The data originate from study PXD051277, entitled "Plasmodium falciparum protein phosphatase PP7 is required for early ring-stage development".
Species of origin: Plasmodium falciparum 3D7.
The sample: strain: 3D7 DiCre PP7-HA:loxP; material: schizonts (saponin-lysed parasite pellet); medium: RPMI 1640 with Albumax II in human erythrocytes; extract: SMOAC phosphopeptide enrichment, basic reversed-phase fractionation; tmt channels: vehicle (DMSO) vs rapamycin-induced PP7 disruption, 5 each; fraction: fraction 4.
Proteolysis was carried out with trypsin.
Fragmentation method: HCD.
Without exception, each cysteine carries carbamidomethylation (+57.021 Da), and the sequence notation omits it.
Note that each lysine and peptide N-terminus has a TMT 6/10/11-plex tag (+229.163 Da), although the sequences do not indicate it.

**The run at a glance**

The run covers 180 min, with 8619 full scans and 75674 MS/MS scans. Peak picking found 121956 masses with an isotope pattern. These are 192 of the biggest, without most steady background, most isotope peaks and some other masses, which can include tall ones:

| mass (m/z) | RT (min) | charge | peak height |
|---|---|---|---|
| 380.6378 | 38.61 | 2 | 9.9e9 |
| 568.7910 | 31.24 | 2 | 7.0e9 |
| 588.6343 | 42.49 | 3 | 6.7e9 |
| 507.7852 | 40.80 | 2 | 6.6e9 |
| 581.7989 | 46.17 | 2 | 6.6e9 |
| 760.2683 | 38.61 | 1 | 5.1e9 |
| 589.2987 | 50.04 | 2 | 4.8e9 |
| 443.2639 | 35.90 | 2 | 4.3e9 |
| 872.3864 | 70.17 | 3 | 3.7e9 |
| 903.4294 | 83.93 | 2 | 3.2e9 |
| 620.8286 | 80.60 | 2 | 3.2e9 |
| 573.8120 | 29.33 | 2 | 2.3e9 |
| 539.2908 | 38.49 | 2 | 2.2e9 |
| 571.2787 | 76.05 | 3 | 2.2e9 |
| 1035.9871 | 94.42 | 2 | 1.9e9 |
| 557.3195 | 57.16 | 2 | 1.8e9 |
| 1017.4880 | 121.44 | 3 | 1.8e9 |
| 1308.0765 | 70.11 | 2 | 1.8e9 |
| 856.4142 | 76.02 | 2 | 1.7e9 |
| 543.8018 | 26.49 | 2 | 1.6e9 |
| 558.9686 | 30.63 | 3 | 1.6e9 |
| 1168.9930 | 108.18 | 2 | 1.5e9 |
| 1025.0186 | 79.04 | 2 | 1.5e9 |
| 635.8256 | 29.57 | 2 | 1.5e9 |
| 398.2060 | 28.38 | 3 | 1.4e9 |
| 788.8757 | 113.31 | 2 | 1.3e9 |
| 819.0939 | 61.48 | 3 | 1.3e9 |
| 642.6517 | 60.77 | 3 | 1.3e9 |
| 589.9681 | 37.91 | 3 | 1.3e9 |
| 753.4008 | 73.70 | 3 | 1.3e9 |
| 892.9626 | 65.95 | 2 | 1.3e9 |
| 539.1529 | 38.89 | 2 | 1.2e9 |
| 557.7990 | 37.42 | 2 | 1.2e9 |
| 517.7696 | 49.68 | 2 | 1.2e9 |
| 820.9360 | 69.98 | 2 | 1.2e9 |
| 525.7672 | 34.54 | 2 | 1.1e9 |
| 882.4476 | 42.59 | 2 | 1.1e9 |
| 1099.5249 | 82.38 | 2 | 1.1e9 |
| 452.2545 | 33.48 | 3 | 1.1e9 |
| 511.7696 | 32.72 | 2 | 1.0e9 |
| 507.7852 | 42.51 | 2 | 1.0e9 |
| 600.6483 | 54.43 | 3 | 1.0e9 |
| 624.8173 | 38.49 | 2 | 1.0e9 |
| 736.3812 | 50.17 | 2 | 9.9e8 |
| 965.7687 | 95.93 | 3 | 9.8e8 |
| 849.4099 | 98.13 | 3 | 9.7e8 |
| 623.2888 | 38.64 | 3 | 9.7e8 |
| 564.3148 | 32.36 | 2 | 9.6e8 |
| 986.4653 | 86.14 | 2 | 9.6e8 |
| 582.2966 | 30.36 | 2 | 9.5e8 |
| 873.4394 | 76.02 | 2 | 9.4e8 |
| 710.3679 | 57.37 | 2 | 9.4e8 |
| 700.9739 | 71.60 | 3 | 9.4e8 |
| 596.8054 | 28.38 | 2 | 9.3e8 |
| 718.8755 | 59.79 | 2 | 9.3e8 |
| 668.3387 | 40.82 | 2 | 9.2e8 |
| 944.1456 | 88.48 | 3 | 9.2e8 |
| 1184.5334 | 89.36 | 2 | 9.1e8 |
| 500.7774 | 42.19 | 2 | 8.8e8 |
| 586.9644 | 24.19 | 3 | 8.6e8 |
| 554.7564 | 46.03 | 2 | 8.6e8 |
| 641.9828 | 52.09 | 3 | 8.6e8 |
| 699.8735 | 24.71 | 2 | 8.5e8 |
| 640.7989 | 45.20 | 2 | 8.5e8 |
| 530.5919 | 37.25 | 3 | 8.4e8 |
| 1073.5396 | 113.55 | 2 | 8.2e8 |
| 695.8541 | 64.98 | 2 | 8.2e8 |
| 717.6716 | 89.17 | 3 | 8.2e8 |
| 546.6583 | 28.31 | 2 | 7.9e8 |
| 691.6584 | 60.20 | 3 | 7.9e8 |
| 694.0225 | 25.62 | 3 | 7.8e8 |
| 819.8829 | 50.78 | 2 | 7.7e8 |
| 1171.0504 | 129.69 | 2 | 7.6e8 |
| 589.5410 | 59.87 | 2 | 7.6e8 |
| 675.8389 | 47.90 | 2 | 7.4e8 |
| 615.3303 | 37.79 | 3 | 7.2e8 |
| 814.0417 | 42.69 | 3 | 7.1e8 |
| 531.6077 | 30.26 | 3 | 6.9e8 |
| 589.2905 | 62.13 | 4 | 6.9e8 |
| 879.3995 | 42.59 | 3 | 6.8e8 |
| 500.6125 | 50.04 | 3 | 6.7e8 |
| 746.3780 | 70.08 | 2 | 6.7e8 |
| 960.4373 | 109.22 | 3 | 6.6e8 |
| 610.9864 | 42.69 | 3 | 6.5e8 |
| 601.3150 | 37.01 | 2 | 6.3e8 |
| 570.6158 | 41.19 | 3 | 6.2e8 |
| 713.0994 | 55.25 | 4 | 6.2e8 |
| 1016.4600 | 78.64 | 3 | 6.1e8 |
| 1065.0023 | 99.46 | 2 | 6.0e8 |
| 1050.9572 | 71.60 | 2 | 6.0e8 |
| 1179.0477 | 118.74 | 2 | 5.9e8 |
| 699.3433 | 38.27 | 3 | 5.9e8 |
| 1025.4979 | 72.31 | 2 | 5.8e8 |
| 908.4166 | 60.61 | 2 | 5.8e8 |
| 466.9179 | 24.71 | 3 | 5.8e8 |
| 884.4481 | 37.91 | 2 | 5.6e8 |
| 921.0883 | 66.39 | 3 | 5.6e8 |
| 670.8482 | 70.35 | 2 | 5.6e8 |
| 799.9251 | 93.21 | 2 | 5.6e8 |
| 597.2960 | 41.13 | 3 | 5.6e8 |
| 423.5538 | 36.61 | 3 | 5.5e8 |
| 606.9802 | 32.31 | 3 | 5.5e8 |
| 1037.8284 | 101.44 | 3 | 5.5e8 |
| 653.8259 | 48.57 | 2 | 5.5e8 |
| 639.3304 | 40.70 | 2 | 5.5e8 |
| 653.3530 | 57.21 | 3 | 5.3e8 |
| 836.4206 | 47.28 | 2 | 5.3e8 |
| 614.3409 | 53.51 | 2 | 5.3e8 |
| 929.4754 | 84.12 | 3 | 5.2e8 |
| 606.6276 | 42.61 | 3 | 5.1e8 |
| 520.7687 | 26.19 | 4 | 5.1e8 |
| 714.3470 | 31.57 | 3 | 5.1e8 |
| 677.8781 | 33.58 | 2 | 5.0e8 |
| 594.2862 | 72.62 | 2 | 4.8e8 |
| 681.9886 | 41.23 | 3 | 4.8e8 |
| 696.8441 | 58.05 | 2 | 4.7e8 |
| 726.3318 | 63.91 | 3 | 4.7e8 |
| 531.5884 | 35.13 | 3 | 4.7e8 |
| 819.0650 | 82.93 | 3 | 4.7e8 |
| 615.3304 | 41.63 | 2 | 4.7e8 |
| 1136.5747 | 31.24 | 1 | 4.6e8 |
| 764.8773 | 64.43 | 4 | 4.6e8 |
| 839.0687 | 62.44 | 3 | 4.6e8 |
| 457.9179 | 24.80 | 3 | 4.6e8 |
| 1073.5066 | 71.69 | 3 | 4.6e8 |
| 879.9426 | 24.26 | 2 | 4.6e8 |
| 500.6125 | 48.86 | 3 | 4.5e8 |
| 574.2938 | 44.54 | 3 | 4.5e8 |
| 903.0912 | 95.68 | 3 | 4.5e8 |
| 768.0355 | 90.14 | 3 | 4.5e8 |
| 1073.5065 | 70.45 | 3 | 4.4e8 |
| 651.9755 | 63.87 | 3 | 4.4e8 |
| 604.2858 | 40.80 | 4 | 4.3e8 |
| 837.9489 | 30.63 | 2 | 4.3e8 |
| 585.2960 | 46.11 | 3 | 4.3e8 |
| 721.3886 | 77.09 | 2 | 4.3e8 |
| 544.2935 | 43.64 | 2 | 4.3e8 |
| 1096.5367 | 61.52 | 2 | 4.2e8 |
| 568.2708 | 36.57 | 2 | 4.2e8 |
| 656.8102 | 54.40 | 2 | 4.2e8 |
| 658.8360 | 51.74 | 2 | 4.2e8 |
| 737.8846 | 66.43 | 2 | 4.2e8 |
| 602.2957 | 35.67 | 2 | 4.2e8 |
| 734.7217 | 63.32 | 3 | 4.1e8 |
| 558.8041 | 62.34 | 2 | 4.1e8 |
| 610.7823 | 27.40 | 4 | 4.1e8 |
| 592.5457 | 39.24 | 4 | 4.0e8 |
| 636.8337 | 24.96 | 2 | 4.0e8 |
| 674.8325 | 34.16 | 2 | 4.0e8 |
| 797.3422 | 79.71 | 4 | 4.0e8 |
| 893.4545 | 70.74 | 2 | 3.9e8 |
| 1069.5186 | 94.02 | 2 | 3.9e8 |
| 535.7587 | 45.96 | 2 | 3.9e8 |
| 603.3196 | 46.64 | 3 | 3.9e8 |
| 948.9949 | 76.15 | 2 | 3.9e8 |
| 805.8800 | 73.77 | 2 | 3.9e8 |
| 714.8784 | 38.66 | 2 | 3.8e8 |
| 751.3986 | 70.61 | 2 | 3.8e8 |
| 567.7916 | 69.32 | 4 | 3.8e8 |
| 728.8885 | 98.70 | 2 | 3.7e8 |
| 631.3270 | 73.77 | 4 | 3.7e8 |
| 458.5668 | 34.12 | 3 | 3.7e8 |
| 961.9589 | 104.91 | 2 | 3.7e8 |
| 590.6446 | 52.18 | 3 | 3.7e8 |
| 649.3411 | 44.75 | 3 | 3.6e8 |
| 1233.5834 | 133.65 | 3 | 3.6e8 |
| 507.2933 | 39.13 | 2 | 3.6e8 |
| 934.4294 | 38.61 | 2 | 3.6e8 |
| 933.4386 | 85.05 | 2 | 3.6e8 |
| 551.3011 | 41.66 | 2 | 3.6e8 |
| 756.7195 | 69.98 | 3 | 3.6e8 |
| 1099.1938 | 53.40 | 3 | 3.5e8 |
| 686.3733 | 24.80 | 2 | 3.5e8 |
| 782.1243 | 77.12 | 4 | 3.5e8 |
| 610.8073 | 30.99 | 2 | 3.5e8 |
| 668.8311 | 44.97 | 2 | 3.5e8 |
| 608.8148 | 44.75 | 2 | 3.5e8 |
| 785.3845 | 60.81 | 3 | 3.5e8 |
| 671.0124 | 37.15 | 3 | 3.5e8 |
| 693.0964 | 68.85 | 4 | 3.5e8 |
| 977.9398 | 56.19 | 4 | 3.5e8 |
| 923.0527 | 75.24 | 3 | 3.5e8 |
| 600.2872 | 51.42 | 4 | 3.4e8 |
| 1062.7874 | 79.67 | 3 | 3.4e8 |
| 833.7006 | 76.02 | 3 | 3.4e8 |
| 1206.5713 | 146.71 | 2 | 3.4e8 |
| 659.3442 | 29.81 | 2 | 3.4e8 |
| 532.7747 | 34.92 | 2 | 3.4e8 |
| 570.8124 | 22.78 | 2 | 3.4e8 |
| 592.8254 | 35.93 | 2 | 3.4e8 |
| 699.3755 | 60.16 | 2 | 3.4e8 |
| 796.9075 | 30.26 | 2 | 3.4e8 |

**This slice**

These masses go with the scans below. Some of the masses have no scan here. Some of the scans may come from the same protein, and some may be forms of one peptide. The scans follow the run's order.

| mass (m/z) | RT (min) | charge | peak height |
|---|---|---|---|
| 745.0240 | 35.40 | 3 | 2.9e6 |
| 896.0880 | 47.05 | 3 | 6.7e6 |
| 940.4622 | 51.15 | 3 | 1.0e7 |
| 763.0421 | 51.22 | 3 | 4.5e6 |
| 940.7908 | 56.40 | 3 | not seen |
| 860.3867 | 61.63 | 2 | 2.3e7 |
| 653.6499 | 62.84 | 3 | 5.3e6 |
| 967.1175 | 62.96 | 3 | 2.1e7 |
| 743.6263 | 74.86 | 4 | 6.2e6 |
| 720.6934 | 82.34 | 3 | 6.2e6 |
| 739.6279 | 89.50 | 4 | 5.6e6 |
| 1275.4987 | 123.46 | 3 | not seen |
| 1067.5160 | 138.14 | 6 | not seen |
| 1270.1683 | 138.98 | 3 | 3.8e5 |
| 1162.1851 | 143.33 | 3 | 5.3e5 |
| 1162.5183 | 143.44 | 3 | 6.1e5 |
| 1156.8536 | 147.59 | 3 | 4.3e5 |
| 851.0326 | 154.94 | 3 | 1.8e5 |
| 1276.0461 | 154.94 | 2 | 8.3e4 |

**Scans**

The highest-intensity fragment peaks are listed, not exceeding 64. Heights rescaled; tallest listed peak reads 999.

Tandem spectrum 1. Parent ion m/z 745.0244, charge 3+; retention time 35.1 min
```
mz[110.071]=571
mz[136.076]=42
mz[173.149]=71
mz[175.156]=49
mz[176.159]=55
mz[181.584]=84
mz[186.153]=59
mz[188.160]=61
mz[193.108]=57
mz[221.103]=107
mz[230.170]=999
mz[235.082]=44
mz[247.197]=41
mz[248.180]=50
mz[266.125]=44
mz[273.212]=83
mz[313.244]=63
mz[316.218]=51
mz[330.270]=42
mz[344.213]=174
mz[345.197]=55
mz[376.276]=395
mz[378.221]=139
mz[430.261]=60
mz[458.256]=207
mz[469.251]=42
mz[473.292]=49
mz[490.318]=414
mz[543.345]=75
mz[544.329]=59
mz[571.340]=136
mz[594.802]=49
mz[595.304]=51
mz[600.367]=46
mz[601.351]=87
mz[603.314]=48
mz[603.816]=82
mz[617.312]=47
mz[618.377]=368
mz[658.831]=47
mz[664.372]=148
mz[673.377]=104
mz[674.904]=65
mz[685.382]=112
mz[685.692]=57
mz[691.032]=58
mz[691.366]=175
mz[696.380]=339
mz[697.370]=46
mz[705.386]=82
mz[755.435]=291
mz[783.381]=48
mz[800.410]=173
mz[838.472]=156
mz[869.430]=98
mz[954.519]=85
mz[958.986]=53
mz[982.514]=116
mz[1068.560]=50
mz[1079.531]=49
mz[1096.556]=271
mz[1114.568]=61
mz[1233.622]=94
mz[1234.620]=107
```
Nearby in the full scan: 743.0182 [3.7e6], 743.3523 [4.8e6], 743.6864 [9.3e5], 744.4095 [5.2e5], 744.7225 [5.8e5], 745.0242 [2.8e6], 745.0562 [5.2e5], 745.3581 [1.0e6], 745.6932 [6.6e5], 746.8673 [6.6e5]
Identified fragments:
110.07,imm H
230.17,whole tag
266.13,internal-HQ
316.22,a1
344.21,b1
376.28,y1
378.22,y4++
430.26,a2
458.26,b2
473.29,y2-NH3
490.32,y2
543.35,a3
571.34,b3
600.37,y3-H2O
601.35,y3-NH3
617.31,b9-H3PO4++
618.38,y3
685.38,b4
755.44,y4
783.38,b5-NH3
800.41,b5
838.47,y5-CH4SO
869.43,b6-H3PO4
982.51,b7-H3PO4
1096.56,b8-H3PO4
1233.62,b9-H3PO4
1234.62,b9-H3PO4 isotope
Peptide call: NNLNDS(ph)LNHM(ox)HQNK
Match confidence: 0.99

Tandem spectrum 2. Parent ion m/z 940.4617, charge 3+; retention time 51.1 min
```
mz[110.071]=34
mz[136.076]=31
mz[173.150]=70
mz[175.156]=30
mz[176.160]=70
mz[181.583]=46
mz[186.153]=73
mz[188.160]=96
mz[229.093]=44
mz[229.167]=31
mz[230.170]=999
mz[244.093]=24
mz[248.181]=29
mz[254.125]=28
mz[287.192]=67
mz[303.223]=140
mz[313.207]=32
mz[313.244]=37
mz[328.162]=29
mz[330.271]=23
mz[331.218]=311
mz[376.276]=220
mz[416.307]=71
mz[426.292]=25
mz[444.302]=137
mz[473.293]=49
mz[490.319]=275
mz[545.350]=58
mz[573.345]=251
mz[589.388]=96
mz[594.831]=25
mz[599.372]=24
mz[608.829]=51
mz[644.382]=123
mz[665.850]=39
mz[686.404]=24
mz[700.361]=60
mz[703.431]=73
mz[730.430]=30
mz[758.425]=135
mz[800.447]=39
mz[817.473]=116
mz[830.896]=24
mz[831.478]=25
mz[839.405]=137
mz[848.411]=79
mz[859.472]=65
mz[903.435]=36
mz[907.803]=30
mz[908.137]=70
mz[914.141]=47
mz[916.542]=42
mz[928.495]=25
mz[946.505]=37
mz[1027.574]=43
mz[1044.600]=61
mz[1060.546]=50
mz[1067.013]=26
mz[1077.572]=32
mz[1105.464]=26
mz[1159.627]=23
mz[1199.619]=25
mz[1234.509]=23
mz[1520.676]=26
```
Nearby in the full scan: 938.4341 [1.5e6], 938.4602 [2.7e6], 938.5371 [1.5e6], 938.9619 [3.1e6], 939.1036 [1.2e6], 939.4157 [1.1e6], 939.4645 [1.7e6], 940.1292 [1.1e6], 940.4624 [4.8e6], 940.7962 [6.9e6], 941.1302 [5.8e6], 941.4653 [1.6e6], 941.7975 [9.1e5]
Identified fragments:
136.08,imm Y
229.09,internal-NN
230.17,whole tag
244.09,internal-DQ
303.22,a1
328.16,internal-VNN
331.22,b1
376.28,y1
416.31,a2
426.29,b2-H2O
444.30,b2
473.29,y2-NH3
490.32,y2
545.35,a3
573.35,b3
589.39,y3
608.83,b9++
644.38,b4
665.85,b10++
686.40,y4-NH3
700.36,b11-H3PO4++
703.43,y4
730.43,a5
758.43,b5
800.45,y5-NH3
817.47,y5
831.48,a6
839.41,b13-H3PO4++
859.47,b6
903.44,b14-H3PO4++
907.80,prec-H3PO4+++
908.14,prec-H3PO4+++ isotope
916.54,y6
928.50,b7-H2O
946.51,b7
1027.57,y7-NH3
1044.60,y7
1060.55,b8
1067.01,b17-H3PO4++
1159.63,y8
1199.62,b9-NH3
Peptide call: TIEANTSNRNS(ph)YDQVNNVNK
Match confidence: 0.99

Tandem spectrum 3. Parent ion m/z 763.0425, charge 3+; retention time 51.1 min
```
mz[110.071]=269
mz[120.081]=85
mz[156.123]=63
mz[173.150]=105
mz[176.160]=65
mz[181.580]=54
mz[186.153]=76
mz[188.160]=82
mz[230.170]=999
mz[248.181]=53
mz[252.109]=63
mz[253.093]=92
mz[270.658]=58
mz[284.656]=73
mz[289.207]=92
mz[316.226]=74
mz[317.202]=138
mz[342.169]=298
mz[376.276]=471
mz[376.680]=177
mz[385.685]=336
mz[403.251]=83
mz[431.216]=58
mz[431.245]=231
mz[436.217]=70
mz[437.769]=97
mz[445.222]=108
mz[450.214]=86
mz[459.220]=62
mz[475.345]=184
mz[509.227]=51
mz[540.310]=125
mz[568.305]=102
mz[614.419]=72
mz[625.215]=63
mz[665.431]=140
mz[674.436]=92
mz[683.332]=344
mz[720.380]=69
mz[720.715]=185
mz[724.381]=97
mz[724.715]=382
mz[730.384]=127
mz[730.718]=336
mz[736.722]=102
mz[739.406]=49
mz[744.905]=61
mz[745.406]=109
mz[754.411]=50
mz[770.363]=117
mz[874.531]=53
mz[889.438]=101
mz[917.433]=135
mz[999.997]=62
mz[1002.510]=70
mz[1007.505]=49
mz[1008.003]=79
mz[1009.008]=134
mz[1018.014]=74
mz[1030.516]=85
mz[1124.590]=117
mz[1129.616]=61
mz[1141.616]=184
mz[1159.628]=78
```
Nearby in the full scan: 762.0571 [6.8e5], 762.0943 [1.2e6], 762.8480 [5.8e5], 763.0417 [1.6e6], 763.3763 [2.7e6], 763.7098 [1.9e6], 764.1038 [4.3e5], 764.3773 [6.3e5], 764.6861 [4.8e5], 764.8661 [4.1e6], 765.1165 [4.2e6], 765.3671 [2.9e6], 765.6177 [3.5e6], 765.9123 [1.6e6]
Identified fragments:
110.07,imm H
120.08,imm F
230.17,whole tag
252.11,internal-NH
253.09,internal-HD
284.66,b3++
289.21,a1
316.23,y3++
317.20,b1
342.17,b4++
376.28,y1
376.68,b5-H2O++
385.69,b5++
403.25,a2
431.25,b2
437.77,y5++
450.21,b6-H2O++
459.22,b6++
475.35,y2
540.31,a3
568.31,b3
614.42,y3-NH3
683.33,b4
730.38,prec-H3PO4+++
770.36,b5
874.53,y5
889.44,a6
917.43,b6
1030.52,b7
1159.63,y8-H3PO4
Peptide call: SNHDSFISS(ph)ENERVK
Match confidence: 0.60
Runners-up: SNHDSFIS(ph)SENERVK (confidence 0.40)
Same sequence; the site is what is uncertain.

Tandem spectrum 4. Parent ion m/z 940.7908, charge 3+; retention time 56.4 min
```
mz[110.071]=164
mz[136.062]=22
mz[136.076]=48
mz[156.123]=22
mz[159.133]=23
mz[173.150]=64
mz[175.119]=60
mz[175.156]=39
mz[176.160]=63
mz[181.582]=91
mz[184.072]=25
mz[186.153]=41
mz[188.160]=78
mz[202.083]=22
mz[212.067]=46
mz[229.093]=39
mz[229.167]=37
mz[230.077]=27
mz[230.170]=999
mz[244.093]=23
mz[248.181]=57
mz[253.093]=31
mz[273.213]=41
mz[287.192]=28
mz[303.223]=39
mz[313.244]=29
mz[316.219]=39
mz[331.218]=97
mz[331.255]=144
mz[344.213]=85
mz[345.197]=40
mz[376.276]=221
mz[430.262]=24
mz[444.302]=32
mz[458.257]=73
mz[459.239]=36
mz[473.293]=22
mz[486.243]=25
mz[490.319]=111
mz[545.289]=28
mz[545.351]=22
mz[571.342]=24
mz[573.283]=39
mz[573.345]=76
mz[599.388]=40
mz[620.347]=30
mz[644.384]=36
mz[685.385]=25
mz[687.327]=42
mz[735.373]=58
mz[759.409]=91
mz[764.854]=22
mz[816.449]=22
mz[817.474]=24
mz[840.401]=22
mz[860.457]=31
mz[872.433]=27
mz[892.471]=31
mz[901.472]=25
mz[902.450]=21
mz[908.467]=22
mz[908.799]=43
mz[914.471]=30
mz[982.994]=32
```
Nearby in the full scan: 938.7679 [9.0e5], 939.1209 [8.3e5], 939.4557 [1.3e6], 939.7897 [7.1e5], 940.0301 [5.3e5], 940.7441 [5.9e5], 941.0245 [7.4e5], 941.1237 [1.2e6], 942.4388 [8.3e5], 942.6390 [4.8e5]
Compared with scan 2, the neutral mass is about 0.99 Da heavier. The peaks in common include that scan's b1, b2, b3, b4, y1, y2 and y5. Shifted by that mass: scan 2's b5 to 759.41.
Identified fragments:
136.08,imm Y
230.17,whole tag
303.22,a1
331.22,b1
376.28,y1
444.30,b2
473.29,y2-NH3
490.32,y2
545.35,a3
573.35,b3
644.38,b4
759.41,b5
817.47,y5
Peptide call: TIEAN(deam)T(ph)SNRNSYDQVNNVNK
Match confidence: 0.65

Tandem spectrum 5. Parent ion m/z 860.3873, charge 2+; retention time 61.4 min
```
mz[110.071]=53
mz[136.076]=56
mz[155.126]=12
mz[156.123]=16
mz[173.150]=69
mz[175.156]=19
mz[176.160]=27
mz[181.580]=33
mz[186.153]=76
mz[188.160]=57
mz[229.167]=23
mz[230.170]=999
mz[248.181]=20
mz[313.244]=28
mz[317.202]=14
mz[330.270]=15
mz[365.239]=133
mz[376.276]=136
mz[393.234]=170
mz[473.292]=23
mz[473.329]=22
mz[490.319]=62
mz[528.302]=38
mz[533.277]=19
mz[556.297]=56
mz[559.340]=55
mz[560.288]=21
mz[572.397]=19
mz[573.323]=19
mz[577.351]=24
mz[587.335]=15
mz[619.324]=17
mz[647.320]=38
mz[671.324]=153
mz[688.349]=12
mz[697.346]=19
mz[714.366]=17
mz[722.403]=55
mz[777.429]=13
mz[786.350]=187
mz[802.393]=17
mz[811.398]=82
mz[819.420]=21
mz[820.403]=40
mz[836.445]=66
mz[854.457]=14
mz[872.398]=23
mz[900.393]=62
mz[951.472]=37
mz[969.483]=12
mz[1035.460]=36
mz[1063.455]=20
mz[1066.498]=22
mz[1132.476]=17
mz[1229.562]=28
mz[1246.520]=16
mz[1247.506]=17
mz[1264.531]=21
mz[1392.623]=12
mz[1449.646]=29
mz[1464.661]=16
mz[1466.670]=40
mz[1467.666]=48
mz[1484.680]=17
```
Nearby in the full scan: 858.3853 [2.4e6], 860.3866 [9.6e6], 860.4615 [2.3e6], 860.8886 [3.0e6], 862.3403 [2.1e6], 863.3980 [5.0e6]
Identified fragments:
136.08,imm Y
230.17,whole tag
365.24,a1
376.28,y1
393.23,b1
473.29,y2-NH3
490.32,y2
528.30,a2
556.30,b2
559.34,y3-H3PO4
671.32,b3
722.40,y4-H3PO4
786.35,b4
811.40,prec-H3PO4++
836.45,y5-H3PO4
872.40,a5
900.39,b5
951.47,y6-H3PO4
1035.46,a6
1063.46,b6
1066.50,y7-H3PO4
1132.48,b7-H3PO4
1229.56,y8-H3PO4
1246.52,b8-H3PO4
Peptide call: YYDDNYS(ph)NK
Match confidence: 0.99

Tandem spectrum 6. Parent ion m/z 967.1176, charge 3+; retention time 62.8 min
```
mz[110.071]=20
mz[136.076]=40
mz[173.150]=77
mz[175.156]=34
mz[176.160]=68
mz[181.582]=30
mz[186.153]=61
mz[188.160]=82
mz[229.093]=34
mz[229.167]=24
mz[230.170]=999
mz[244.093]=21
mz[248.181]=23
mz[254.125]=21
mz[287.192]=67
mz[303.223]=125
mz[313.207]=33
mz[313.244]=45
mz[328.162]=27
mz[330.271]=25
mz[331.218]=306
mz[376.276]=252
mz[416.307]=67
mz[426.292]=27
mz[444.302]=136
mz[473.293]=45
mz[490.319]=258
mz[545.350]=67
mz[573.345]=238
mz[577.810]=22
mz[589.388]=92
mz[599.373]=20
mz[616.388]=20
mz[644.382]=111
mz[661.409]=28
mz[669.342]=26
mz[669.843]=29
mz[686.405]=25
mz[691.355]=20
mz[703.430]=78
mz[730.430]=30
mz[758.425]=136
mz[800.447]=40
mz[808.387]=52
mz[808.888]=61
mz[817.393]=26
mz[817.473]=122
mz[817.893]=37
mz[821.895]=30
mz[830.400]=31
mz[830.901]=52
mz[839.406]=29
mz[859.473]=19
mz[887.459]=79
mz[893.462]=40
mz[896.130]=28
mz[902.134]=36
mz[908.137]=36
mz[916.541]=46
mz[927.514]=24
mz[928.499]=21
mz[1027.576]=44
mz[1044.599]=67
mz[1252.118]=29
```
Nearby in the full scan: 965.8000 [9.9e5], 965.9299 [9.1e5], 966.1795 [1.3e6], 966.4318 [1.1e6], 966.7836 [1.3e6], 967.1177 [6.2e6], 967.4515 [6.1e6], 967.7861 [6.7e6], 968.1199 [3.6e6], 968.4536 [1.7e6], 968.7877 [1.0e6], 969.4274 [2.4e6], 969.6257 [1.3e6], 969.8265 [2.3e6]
Against scan 2, the neutral mass is about 79.97 Da heavier. The peaks in common include scan 2's b6, y1, y2, y3, y4, y5, y6 and y7.
Identified fragments:
136.08,imm Y
229.09,internal-NN
230.17,whole tag
244.09,internal-DQ
303.22,a1
328.16,internal-VNN
331.22,b1
376.28,y1
416.31,a2
426.29,b2-H2O
444.30,b2
473.29,y2-NH3
490.32,y2
545.35,a3
573.35,b3
589.39,y3
616.39,a4
644.38,b4
686.41,y4-NH3
703.43,y4
730.43,a5
758.43,b5
800.45,y5-NH3
817.47,y5
859.47,b6
916.54,y6
928.50,b7-H3PO4
1027.58,y7-NH3
1044.60,y7
Peptide call: TIEANTS(ph)NRNS(ph)YDQVNNVNK
Match confidence: 0.60
Runners-up: TIEANTS(ph)NRNSY(ph)DQVNNVNK (confidence 0.25); TIEANTSNRNS(ph)Y(ph)DQVNNVNK (confidence 0.10)
Same sequence; the site is what is uncertain.

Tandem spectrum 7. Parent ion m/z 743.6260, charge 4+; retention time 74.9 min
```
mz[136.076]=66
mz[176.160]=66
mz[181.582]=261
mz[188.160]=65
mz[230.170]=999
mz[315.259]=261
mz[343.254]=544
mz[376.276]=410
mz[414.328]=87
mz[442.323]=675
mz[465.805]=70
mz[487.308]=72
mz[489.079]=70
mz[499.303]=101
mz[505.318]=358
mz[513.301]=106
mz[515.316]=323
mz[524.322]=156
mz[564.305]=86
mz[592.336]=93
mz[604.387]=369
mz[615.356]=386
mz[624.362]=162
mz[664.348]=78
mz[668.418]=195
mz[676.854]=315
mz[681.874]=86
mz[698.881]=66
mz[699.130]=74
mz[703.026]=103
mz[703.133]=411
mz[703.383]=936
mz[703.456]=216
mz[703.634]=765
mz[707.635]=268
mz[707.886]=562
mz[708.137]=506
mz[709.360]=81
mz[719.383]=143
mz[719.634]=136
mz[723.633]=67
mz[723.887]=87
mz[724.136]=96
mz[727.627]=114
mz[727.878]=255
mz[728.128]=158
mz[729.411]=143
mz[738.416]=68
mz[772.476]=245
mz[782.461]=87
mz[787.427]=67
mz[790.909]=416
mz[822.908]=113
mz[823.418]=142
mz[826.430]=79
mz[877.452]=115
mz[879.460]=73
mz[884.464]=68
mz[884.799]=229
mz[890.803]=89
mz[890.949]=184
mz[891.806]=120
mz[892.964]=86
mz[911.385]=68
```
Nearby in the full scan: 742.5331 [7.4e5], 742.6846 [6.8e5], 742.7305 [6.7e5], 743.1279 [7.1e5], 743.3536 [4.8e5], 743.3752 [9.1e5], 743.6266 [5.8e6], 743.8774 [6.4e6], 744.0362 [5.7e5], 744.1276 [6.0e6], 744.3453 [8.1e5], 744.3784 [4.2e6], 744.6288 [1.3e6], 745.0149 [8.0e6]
Identified fragments:
230.17,whole tag
315.26,a1
343.25,b1
376.28,y1
414.33,a2
442.32,b2
487.31,y2-H2O
505.32,y2
513.30,b7++
515.32,y7-H3PO4++
564.31,y7++
604.39,y3
615.36,y9-H3PO4++
664.35,y9++
668.42,b4
703.46,y4
727.63,prec-CH4SO++++
727.88,prec-CH4SO++++ isotope
728.13,prec-CH4SO++++ 2nd isotope
729.41,y11-H3PO4++
772.48,y5-H3PO4
782.46,b5
822.91,b12++
Peptide call: IVPENSRM(ox)EDLDAETRS(ph)VVEK
Match confidence: 0.90
Runners-up: IVPENSRM(ox)EDLDAET(ph)RSVVEK (confidence 0.10)
Same sequence; the site is what is uncertain.

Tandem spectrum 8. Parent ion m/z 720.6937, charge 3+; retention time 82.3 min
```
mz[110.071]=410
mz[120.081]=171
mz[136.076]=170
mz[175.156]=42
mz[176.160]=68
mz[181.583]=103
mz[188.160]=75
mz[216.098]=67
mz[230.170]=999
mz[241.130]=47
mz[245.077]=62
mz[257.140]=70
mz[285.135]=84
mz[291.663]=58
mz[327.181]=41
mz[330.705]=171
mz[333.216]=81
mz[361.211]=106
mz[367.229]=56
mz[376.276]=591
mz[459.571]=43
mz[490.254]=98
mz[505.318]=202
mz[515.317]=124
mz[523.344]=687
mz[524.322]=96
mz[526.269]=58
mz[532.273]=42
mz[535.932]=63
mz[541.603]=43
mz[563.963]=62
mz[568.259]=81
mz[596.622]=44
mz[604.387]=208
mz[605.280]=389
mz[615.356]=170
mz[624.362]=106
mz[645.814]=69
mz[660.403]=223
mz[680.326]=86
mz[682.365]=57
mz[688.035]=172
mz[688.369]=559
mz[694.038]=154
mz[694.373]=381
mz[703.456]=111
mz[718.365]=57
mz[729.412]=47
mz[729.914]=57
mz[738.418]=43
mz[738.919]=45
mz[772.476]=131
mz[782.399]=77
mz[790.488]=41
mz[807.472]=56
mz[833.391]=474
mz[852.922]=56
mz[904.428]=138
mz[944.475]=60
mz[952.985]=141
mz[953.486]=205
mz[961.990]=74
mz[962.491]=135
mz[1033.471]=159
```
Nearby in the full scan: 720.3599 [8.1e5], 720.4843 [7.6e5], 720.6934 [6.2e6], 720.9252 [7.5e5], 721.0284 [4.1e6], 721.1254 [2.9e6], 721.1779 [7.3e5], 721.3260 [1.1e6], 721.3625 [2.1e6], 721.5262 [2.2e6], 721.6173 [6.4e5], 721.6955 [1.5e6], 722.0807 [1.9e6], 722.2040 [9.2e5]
Compared with scan 7, the neutral mass is about 811.42 Da lighter. Shared peaks include that scan's y1, y2, y3 and y4.
Identified fragments:
230.17,whole tag
333.22,a1
361.21,b1
376.28,y1
490.25,b2
505.32,y2
515.32,y7-H3PO4++
604.39,y3
605.28,b3
615.36,y9-H3PO4++
645.81,b9++
680.33,b10-H3PO4++
688.04,prec-H3PO4+++
703.46,y4
718.37,b4
729.41,y11-H3PO4++
729.91,y11-H3PO4++ isotope
772.48,y5-H3PO4
833.39,b5
904.43,b6
1033.47,b7
Peptide call: MEDLDAETRS(ph)VVEK
Match confidence: 0.85
Runners-up: MEDLDAET(ph)RSVVEK (confidence 0.15)
Same sequence; the site is what is uncertain.

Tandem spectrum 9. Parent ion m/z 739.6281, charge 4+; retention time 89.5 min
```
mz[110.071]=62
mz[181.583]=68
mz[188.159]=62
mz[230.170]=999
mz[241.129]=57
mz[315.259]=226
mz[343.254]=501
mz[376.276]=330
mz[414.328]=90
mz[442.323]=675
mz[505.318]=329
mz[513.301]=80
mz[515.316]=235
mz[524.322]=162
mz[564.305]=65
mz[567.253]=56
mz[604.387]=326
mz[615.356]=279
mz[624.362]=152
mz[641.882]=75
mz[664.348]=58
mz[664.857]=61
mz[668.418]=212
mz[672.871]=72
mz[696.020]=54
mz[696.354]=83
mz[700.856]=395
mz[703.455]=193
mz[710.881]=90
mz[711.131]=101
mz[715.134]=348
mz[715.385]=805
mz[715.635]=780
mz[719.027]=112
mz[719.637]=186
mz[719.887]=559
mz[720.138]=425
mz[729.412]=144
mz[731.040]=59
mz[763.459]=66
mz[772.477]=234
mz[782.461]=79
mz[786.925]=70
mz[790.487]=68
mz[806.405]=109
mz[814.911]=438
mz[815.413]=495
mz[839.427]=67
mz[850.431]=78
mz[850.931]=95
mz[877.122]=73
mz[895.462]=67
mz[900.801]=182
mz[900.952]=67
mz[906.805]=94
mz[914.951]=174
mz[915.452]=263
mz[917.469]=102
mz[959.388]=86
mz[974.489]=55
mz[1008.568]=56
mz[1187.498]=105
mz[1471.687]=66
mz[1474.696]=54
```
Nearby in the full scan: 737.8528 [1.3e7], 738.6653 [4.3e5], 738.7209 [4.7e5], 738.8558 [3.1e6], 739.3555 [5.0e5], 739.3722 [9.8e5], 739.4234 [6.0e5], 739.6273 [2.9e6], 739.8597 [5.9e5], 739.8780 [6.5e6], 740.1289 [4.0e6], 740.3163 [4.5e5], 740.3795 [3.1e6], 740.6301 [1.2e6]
Compared with scan 7, this peptide measures about 15.99 Da lighter. Shared peaks include that scan's b5, b7++, y1, y2, y3, y4, y7++ and y9++. Moved by the same mass, divided by the ion's charge: scan 7's b12++ to 814.91.
Identified fragments:
230.17,whole tag
315.26,a1
343.25,b1
376.28,y1
414.33,a2
442.32,b2
505.32,y2
513.30,b7++
515.32,y7-H3PO4++
564.31,y7++
604.39,y3
615.36,y9-H3PO4++
664.35,y9++
668.42,b4
672.87,y10-H3PO4++
696.02,b16+++
696.35,b16+++ isotope
700.86,b10++
703.46,y4
715.13,prec-H3PO4++++
715.39,prec-H3PO4++++ isotope
715.64,prec-H3PO4++++ 2nd isotope
729.41,y11-H3PO4++
772.48,y5-H3PO4
782.46,b5
786.93,y12-H3PO4++
806.41,b12-NH3++
814.91,b12++
815.41,b12++ isotope
850.43,b13++
850.93,b13++ isotope
914.95,b14++
915.45,b14++ isotope
1008.57,b7-NH3
Peptide call: IVPENSRMEDLDAETRS(ph)VVEK
Match confidence: 0.70
Runners-up: IVPENSRMEDLDAET(ph)RSVVEK (confidence 0.30)
Same sequence; the site is what is uncertain.

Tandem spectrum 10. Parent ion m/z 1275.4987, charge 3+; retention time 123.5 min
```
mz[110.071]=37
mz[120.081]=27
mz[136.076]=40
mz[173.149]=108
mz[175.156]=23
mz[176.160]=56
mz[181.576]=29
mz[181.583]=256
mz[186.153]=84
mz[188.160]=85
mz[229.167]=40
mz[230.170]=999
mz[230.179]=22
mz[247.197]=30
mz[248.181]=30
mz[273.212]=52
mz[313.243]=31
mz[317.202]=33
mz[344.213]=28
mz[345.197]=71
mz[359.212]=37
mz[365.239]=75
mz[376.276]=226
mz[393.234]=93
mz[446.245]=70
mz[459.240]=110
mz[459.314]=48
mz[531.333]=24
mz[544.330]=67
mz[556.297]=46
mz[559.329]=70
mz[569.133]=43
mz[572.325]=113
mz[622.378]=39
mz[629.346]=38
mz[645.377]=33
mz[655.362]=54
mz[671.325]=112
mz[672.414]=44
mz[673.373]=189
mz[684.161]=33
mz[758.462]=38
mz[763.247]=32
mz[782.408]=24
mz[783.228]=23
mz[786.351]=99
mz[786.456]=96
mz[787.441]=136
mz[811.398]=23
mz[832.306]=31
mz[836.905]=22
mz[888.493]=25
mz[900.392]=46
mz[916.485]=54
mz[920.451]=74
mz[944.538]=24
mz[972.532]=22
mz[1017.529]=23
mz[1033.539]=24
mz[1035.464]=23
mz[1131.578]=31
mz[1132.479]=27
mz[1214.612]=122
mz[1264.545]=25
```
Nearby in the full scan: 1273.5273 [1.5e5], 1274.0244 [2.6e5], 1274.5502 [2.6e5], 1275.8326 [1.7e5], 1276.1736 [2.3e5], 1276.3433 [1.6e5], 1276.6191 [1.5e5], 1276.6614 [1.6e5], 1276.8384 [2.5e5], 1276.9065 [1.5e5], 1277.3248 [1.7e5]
Identified fragments:
136.08,imm Y
230.17,whole tag
365.24,a1
376.28,y1
393.23,b1
459.31,y2-CH4SO
556.30,b2
671.33,b3
786.35,b4
811.40,b9++
900.39,b5
1132.48,b7-H2O
Peptide call: YYDDNYSNKSY(ph)EQGGEIS(ph)S(ph)CY(ph)M(ox)K
Match confidence: 0.20
Runners-up: YYDDNYSNKS(ph)YEQGGEIS(ph)S(ph)CY(ph)M(ox)K (confidence 0.20); YYDDNYSNKS(ph)Y(ph)EQGGEIS(ph)S(ph)CYM(ox)K (confidence 0.15); YYDDNYSNKS(ph)Y(ph)EQGGEISS(ph)CY(ph)M(ox)K (confidence 0.10)
Same sequence; the site is what is uncertain.

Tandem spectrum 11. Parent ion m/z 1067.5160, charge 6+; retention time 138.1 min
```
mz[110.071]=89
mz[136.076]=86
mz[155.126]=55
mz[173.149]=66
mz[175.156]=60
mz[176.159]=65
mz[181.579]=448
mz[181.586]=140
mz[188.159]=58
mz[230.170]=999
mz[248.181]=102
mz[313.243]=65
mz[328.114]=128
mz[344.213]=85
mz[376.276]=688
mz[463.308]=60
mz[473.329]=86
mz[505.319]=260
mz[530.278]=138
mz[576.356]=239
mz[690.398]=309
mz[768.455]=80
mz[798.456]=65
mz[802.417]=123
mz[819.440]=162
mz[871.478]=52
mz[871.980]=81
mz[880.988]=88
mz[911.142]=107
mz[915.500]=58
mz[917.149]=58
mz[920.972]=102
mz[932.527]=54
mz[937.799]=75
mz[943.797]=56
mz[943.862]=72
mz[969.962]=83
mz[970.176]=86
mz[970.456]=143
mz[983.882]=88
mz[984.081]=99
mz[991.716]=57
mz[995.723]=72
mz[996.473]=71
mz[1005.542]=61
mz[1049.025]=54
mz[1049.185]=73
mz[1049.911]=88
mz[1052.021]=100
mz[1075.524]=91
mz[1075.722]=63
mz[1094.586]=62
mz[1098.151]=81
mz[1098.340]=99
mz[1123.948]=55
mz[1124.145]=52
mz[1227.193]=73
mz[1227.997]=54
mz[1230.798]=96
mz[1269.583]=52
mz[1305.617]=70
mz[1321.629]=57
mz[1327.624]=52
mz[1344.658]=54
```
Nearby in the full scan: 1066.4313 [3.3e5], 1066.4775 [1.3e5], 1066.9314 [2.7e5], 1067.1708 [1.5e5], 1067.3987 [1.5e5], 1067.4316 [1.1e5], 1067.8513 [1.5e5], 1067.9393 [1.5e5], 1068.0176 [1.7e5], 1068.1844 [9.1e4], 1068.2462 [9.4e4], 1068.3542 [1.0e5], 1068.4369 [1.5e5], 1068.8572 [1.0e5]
Identified fragments: none
Peptide call: none found

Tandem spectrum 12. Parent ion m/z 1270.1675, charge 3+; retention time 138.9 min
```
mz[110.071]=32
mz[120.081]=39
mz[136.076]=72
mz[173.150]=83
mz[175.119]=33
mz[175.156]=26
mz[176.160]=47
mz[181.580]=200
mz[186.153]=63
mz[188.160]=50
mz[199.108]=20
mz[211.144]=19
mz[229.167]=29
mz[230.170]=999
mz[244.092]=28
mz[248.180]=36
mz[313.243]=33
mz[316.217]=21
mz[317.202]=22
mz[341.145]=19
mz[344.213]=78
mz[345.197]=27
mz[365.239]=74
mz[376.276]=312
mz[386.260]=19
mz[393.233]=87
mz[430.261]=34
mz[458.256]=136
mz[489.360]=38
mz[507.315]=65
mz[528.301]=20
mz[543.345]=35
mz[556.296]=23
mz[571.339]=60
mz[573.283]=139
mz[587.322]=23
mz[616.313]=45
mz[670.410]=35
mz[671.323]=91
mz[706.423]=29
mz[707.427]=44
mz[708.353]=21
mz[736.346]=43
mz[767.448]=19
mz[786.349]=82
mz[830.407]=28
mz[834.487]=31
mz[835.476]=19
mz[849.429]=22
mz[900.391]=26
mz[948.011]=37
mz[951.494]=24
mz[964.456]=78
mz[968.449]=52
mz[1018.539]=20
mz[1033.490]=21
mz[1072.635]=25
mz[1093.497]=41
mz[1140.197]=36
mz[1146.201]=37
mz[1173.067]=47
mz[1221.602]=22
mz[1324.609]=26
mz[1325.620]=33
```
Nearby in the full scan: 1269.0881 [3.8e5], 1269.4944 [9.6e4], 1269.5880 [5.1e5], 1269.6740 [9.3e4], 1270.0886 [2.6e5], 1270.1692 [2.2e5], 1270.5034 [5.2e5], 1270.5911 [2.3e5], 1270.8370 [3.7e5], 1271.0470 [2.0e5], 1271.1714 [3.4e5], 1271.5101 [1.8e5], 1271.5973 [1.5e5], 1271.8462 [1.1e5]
Identified fragments:
136.08,imm Y
230.17,whole tag
244.09,internal-GGE
365.24,a1
376.28,y1
393.23,b1
507.32,y2
528.30,a2
556.30,b2
671.32,b3
786.35,b4
830.41,y4
900.39,b5
Peptide call: YYDDNYS(ph)NKS(ph)YEQGGEIS(ph)S(ph)CYMK
Match confidence: 0.10
Runners-up: YYDDNY(ph)SNKSY(ph)EQGGEIS(ph)S(ph)CYMK (confidence 0.10); YYDDNY(ph)SNKS(ph)YEQGGEIS(ph)S(ph)CYMK (confidence 0.10); YYDDNYS(ph)NKSY(ph)EQGGEIS(ph)S(ph)CYMK (confidence 0.05)
Same sequence; the site is what is uncertain.

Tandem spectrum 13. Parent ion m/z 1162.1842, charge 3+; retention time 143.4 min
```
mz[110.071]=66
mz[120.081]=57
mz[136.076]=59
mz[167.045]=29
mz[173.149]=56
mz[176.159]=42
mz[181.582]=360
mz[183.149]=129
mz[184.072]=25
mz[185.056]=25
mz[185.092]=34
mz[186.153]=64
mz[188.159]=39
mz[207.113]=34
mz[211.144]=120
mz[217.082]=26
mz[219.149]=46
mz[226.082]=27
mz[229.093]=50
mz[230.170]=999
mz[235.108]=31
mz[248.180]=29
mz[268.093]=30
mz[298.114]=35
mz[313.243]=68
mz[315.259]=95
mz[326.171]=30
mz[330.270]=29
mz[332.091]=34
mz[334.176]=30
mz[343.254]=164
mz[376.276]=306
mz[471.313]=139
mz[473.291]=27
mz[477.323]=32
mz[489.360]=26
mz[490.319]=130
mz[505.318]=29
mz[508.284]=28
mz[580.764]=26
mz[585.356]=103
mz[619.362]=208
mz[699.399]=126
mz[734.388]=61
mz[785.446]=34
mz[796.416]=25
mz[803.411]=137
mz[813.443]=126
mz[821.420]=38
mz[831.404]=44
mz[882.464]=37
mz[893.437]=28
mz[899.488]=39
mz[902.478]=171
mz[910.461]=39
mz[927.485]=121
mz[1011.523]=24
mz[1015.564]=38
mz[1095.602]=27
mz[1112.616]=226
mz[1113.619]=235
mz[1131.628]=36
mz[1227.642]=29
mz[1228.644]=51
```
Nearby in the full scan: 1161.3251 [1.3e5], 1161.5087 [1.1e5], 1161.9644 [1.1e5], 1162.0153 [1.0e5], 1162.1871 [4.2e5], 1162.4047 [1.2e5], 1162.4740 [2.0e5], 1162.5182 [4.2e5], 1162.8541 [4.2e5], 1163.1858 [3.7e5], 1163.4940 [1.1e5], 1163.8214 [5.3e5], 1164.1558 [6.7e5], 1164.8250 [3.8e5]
Identified fragments:
120.08,imm F
183.15,internal-PL-CO
207.11,internal-SF-CO
211.14,internal-PL
229.09,internal-NN
230.17,whole tag
235.11,internal-SF
315.26,a1
326.17,internal-LDP
334.18,internal-SFV
343.25,b1
376.28,y1
471.31,b2
473.29,y2-NH3
490.32,y2
508.28,y7-H3PO4++
585.36,b3
619.36,y3
699.40,b4
734.39,y4
785.45,a5
796.42,b5-NH3
803.41,y5-H3PO4
813.44,b5
899.49,a6
902.48,y6-H3PO4
910.46,b6-NH3
927.49,b6
1015.56,y7-H3PO4
1112.62,y8-H3PO4
1113.62,y8-H3PO4 isotope
1227.64,y9-H3PO4
Peptide call: IQNNNNM(ox)S(ph)DENNSFVLDPLVS(ph)DENK
Match confidence: 0.60
Runners-up: IQNNNNM(ox)SDENNS(ph)FVLDPLVS(ph)DENK (confidence 0.35)
Same sequence; the site is what is uncertain.

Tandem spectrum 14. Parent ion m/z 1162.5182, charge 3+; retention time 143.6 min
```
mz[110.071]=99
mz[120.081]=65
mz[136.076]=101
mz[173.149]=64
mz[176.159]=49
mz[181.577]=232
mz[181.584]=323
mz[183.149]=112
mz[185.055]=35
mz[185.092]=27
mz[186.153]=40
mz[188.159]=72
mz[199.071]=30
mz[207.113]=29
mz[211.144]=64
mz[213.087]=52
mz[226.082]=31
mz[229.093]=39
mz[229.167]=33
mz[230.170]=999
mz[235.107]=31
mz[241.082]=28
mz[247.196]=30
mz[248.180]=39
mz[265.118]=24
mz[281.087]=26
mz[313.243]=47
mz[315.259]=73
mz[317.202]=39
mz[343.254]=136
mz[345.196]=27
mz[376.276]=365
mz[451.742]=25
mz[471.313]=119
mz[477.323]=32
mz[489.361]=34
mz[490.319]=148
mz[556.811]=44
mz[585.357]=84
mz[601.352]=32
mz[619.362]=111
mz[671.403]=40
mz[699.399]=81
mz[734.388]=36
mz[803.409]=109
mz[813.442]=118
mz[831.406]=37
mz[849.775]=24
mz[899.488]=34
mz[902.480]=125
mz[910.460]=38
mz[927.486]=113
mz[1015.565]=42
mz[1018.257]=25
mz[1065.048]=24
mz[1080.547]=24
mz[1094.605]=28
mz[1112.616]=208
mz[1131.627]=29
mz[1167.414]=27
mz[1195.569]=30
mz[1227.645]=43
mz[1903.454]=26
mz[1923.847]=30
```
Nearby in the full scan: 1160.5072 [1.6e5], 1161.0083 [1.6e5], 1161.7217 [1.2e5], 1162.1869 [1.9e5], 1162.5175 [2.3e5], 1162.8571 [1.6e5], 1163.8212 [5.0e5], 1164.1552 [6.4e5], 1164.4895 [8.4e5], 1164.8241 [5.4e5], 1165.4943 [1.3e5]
Identified fragments:
120.08,imm F
183.15,internal-PL-CO
185.09,internal-DP-CO
207.11,internal-SF-CO
211.14,internal-PL
213.09,internal-DP
229.09,internal-NN
230.17,whole tag
235.11,internal-SF
315.26,a1
343.25,b1
376.28,y1
451.74,y6-H3PO4++
471.31,b2
490.32,y2
556.81,y8-H3PO4++
585.36,b3
601.35,y3-H2O
619.36,y3
671.40,a4
699.40,b4
734.39,y4
803.41,y5-H3PO4
813.44,b5
899.49,a6
902.48,y6-H3PO4
910.46,b6-NH3
927.49,b6
1015.57,y7-H3PO4
1112.62,y8-H3PO4
1227.65,y9-H3PO4
Peptide call: IQNNNNM(ox)S(ph)DENNSFVLDPLVS(ph)DENK isolated at M+1
Match confidence: 0.60
Runners-up: IQNNNNM(ox)SDENNS(ph)FVLDPLVS(ph)DENK isolated at M+1 (confidence 0.35)
Same sequence; the site is what is uncertain.

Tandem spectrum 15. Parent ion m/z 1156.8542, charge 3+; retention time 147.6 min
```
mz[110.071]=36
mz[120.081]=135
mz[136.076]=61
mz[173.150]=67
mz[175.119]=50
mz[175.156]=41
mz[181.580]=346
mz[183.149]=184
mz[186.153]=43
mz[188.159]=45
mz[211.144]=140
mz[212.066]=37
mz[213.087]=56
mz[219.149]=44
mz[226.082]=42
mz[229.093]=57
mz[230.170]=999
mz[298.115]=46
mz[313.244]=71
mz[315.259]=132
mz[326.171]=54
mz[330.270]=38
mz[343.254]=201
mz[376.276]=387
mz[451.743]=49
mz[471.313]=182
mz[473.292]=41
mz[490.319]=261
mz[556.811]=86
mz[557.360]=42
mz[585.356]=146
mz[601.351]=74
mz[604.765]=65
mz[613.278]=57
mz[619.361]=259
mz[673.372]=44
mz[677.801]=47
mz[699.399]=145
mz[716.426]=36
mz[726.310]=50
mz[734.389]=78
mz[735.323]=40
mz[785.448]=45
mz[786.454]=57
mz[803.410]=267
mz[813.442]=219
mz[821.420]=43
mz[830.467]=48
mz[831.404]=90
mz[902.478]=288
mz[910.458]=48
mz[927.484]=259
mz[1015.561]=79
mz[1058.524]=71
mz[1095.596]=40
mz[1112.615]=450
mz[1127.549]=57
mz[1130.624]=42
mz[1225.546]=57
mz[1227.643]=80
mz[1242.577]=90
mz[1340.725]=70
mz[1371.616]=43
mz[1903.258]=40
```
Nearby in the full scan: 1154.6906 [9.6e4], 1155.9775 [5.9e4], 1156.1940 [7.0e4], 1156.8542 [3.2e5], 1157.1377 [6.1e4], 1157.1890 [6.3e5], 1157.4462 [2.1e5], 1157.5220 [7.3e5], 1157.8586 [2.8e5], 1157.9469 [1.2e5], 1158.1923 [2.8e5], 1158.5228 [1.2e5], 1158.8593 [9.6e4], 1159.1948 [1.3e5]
Identified fragments:
120.08,imm F
183.15,internal-PL-CO
211.14,internal-PL
213.09,internal-DP
229.09,internal-NN
230.17,whole tag
315.26,a1
326.17,internal-LDP
343.25,b1
376.28,y1
451.74,y6-H3PO4++
471.31,b2
473.29,y2-NH3
490.32,y2
556.81,y8-H3PO4++
557.36,a3
585.36,b3
601.35,y3-H2O
619.36,y3
699.40,b4
734.39,y4
785.45,a5
803.41,y5-H3PO4
813.44,b5
902.48,y6-H3PO4
910.46,b6-NH3
927.48,b6
1015.56,y7-H3PO4
1058.52,b7
1112.62,y8-H3PO4
1127.55,b8-H3PO4
1227.64,y9-H3PO4
1242.58,b9-H3PO4
1340.73,y10-H3PO4
1371.62,b10-H3PO4
Peptide call: IQNNNNMS(ph)DENNSFVLDPLVS(ph)DENK
Match confidence: 0.95

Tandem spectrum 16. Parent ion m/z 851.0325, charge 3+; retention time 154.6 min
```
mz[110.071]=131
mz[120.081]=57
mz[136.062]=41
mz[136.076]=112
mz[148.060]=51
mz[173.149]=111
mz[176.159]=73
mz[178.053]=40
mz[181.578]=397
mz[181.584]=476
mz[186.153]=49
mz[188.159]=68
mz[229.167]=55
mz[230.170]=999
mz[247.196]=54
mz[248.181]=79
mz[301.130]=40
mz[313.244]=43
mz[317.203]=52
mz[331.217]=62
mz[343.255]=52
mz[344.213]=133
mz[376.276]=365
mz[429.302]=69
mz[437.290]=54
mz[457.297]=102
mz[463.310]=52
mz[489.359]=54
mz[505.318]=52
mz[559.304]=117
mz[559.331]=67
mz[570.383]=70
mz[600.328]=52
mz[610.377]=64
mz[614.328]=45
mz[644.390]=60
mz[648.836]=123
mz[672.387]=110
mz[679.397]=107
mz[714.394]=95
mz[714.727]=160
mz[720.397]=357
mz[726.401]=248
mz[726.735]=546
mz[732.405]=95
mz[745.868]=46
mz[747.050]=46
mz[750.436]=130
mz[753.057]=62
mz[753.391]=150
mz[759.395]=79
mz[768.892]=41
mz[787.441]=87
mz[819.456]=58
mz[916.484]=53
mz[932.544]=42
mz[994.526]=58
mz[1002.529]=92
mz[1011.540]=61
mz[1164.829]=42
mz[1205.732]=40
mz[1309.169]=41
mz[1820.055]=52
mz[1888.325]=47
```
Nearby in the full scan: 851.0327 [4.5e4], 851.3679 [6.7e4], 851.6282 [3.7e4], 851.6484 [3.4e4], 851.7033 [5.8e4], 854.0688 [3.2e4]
Identified fragments:
120.08,imm F
230.17,whole tag
331.22,b1
376.28,y1
463.31,y2
559.30,b3
610.38,y3
644.39,a4
672.39,b4
679.40,y4-H3PO4
750.44,y5-H3PO4
819.46,b5
Peptide call: TNNIFS(ph)S(ph)NRS(ph)LAS(ph)FSK
Match confidence: 0.95

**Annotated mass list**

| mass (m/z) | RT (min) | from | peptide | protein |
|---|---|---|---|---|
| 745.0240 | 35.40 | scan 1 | NNLNDS(ph)LNHM(ox)HQNK | Nuclear migration protein nudC (Q8IDW4) |
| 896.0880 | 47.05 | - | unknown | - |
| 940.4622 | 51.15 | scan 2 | TIEANTSNRNS(ph)YDQVNNVNK | Nuclear migration protein nudC (Q8IDW4) |
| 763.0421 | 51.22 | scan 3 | SNHDSFISS(ph)ENERVK (site uncertain) | Uncharacterized protein (C0H4Y1) |
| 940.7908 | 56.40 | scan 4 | TIEAN(deam)T(ph)SNRNSYDQVNNVNK (uncertain) | Nuclear migration protein nudC (Q8IDW4), if the peptide is right |
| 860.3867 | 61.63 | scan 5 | YYDDNYS(ph)NK | Uncharacterized protein (C0H4Y1) |
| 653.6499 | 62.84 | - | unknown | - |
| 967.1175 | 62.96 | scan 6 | TIEANTS(ph)NRNS(ph)YDQVNNVNK (site uncertain) | Nuclear migration protein nudC (Q8IDW4) |
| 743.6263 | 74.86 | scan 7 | IVPENSRM(ox)EDLDAETRS(ph)VVEK (site uncertain) | Nuclear migration protein nudC (Q8IDW4) |
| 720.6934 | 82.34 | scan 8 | MEDLDAETRS(ph)VVEK (site uncertain) | Nuclear migration protein nudC (Q8IDW4) |
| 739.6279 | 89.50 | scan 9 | IVPENSRMEDLDAETRS(ph)VVEK (site uncertain) | Nuclear migration protein nudC (Q8IDW4) |
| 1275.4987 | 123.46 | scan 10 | YYDDNYSNKSY(ph)EQGGEIS(ph)S(ph)CY(ph)M(ox)K (only a guess) | Uncharacterized protein (C0H4Y1), if the peptide is right |
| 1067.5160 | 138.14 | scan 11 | unknown | - |
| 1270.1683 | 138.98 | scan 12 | YYDDNYS(ph)NKS(ph)YEQGGEIS(ph)S(ph)CYMK (only a guess) | Uncharacterized protein (C0H4Y1), if the peptide is right |
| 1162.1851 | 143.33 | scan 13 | IQNNNNM(ox)S(ph)DENNSFVLDPLVS(ph)DENK (site uncertain) | Uncharacterized protein (C0H4Y1) |
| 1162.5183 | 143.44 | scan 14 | IQNNNNM(ox)S(ph)DENNSFVLDPLVS(ph)DENK isolated at M+1 (site uncertain) | Uncharacterized protein (C0H4Y1) |
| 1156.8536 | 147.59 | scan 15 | IQNNNNMS(ph)DENNSFVLDPLVS(ph)DENK | Uncharacterized protein (C0H4Y1) |
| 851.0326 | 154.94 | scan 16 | TNNIFS(ph)S(ph)NRS(ph)LAS(ph)FSK | Uncharacterized protein (C0H4Y1) |
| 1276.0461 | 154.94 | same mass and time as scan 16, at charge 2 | TNNIFS(ph)S(ph)NRS(ph)LAS(ph)FSK | Uncharacterized protein (C0H4Y1) |

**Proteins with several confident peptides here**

- Scans 1, 2, 6, 7, 8 and 9: 4 peptides of Nuclear migration protein nudC (PF3D7_1336800, Q8IDW4). These scans cover residues 120-139, 172-185 and 310-330 of its 386 residues. Scan 4 may belong here too.
- Scans 3, 5, 13, 14, 15 and 16: 4 peptides of Uncharacterized protein (PF3D7_0826900, C0H4Y1). These scans cover residues 115-123, 307-322, 517-541 and 584-598 of its 752 residues. Scans 10 and 12 may belong here too.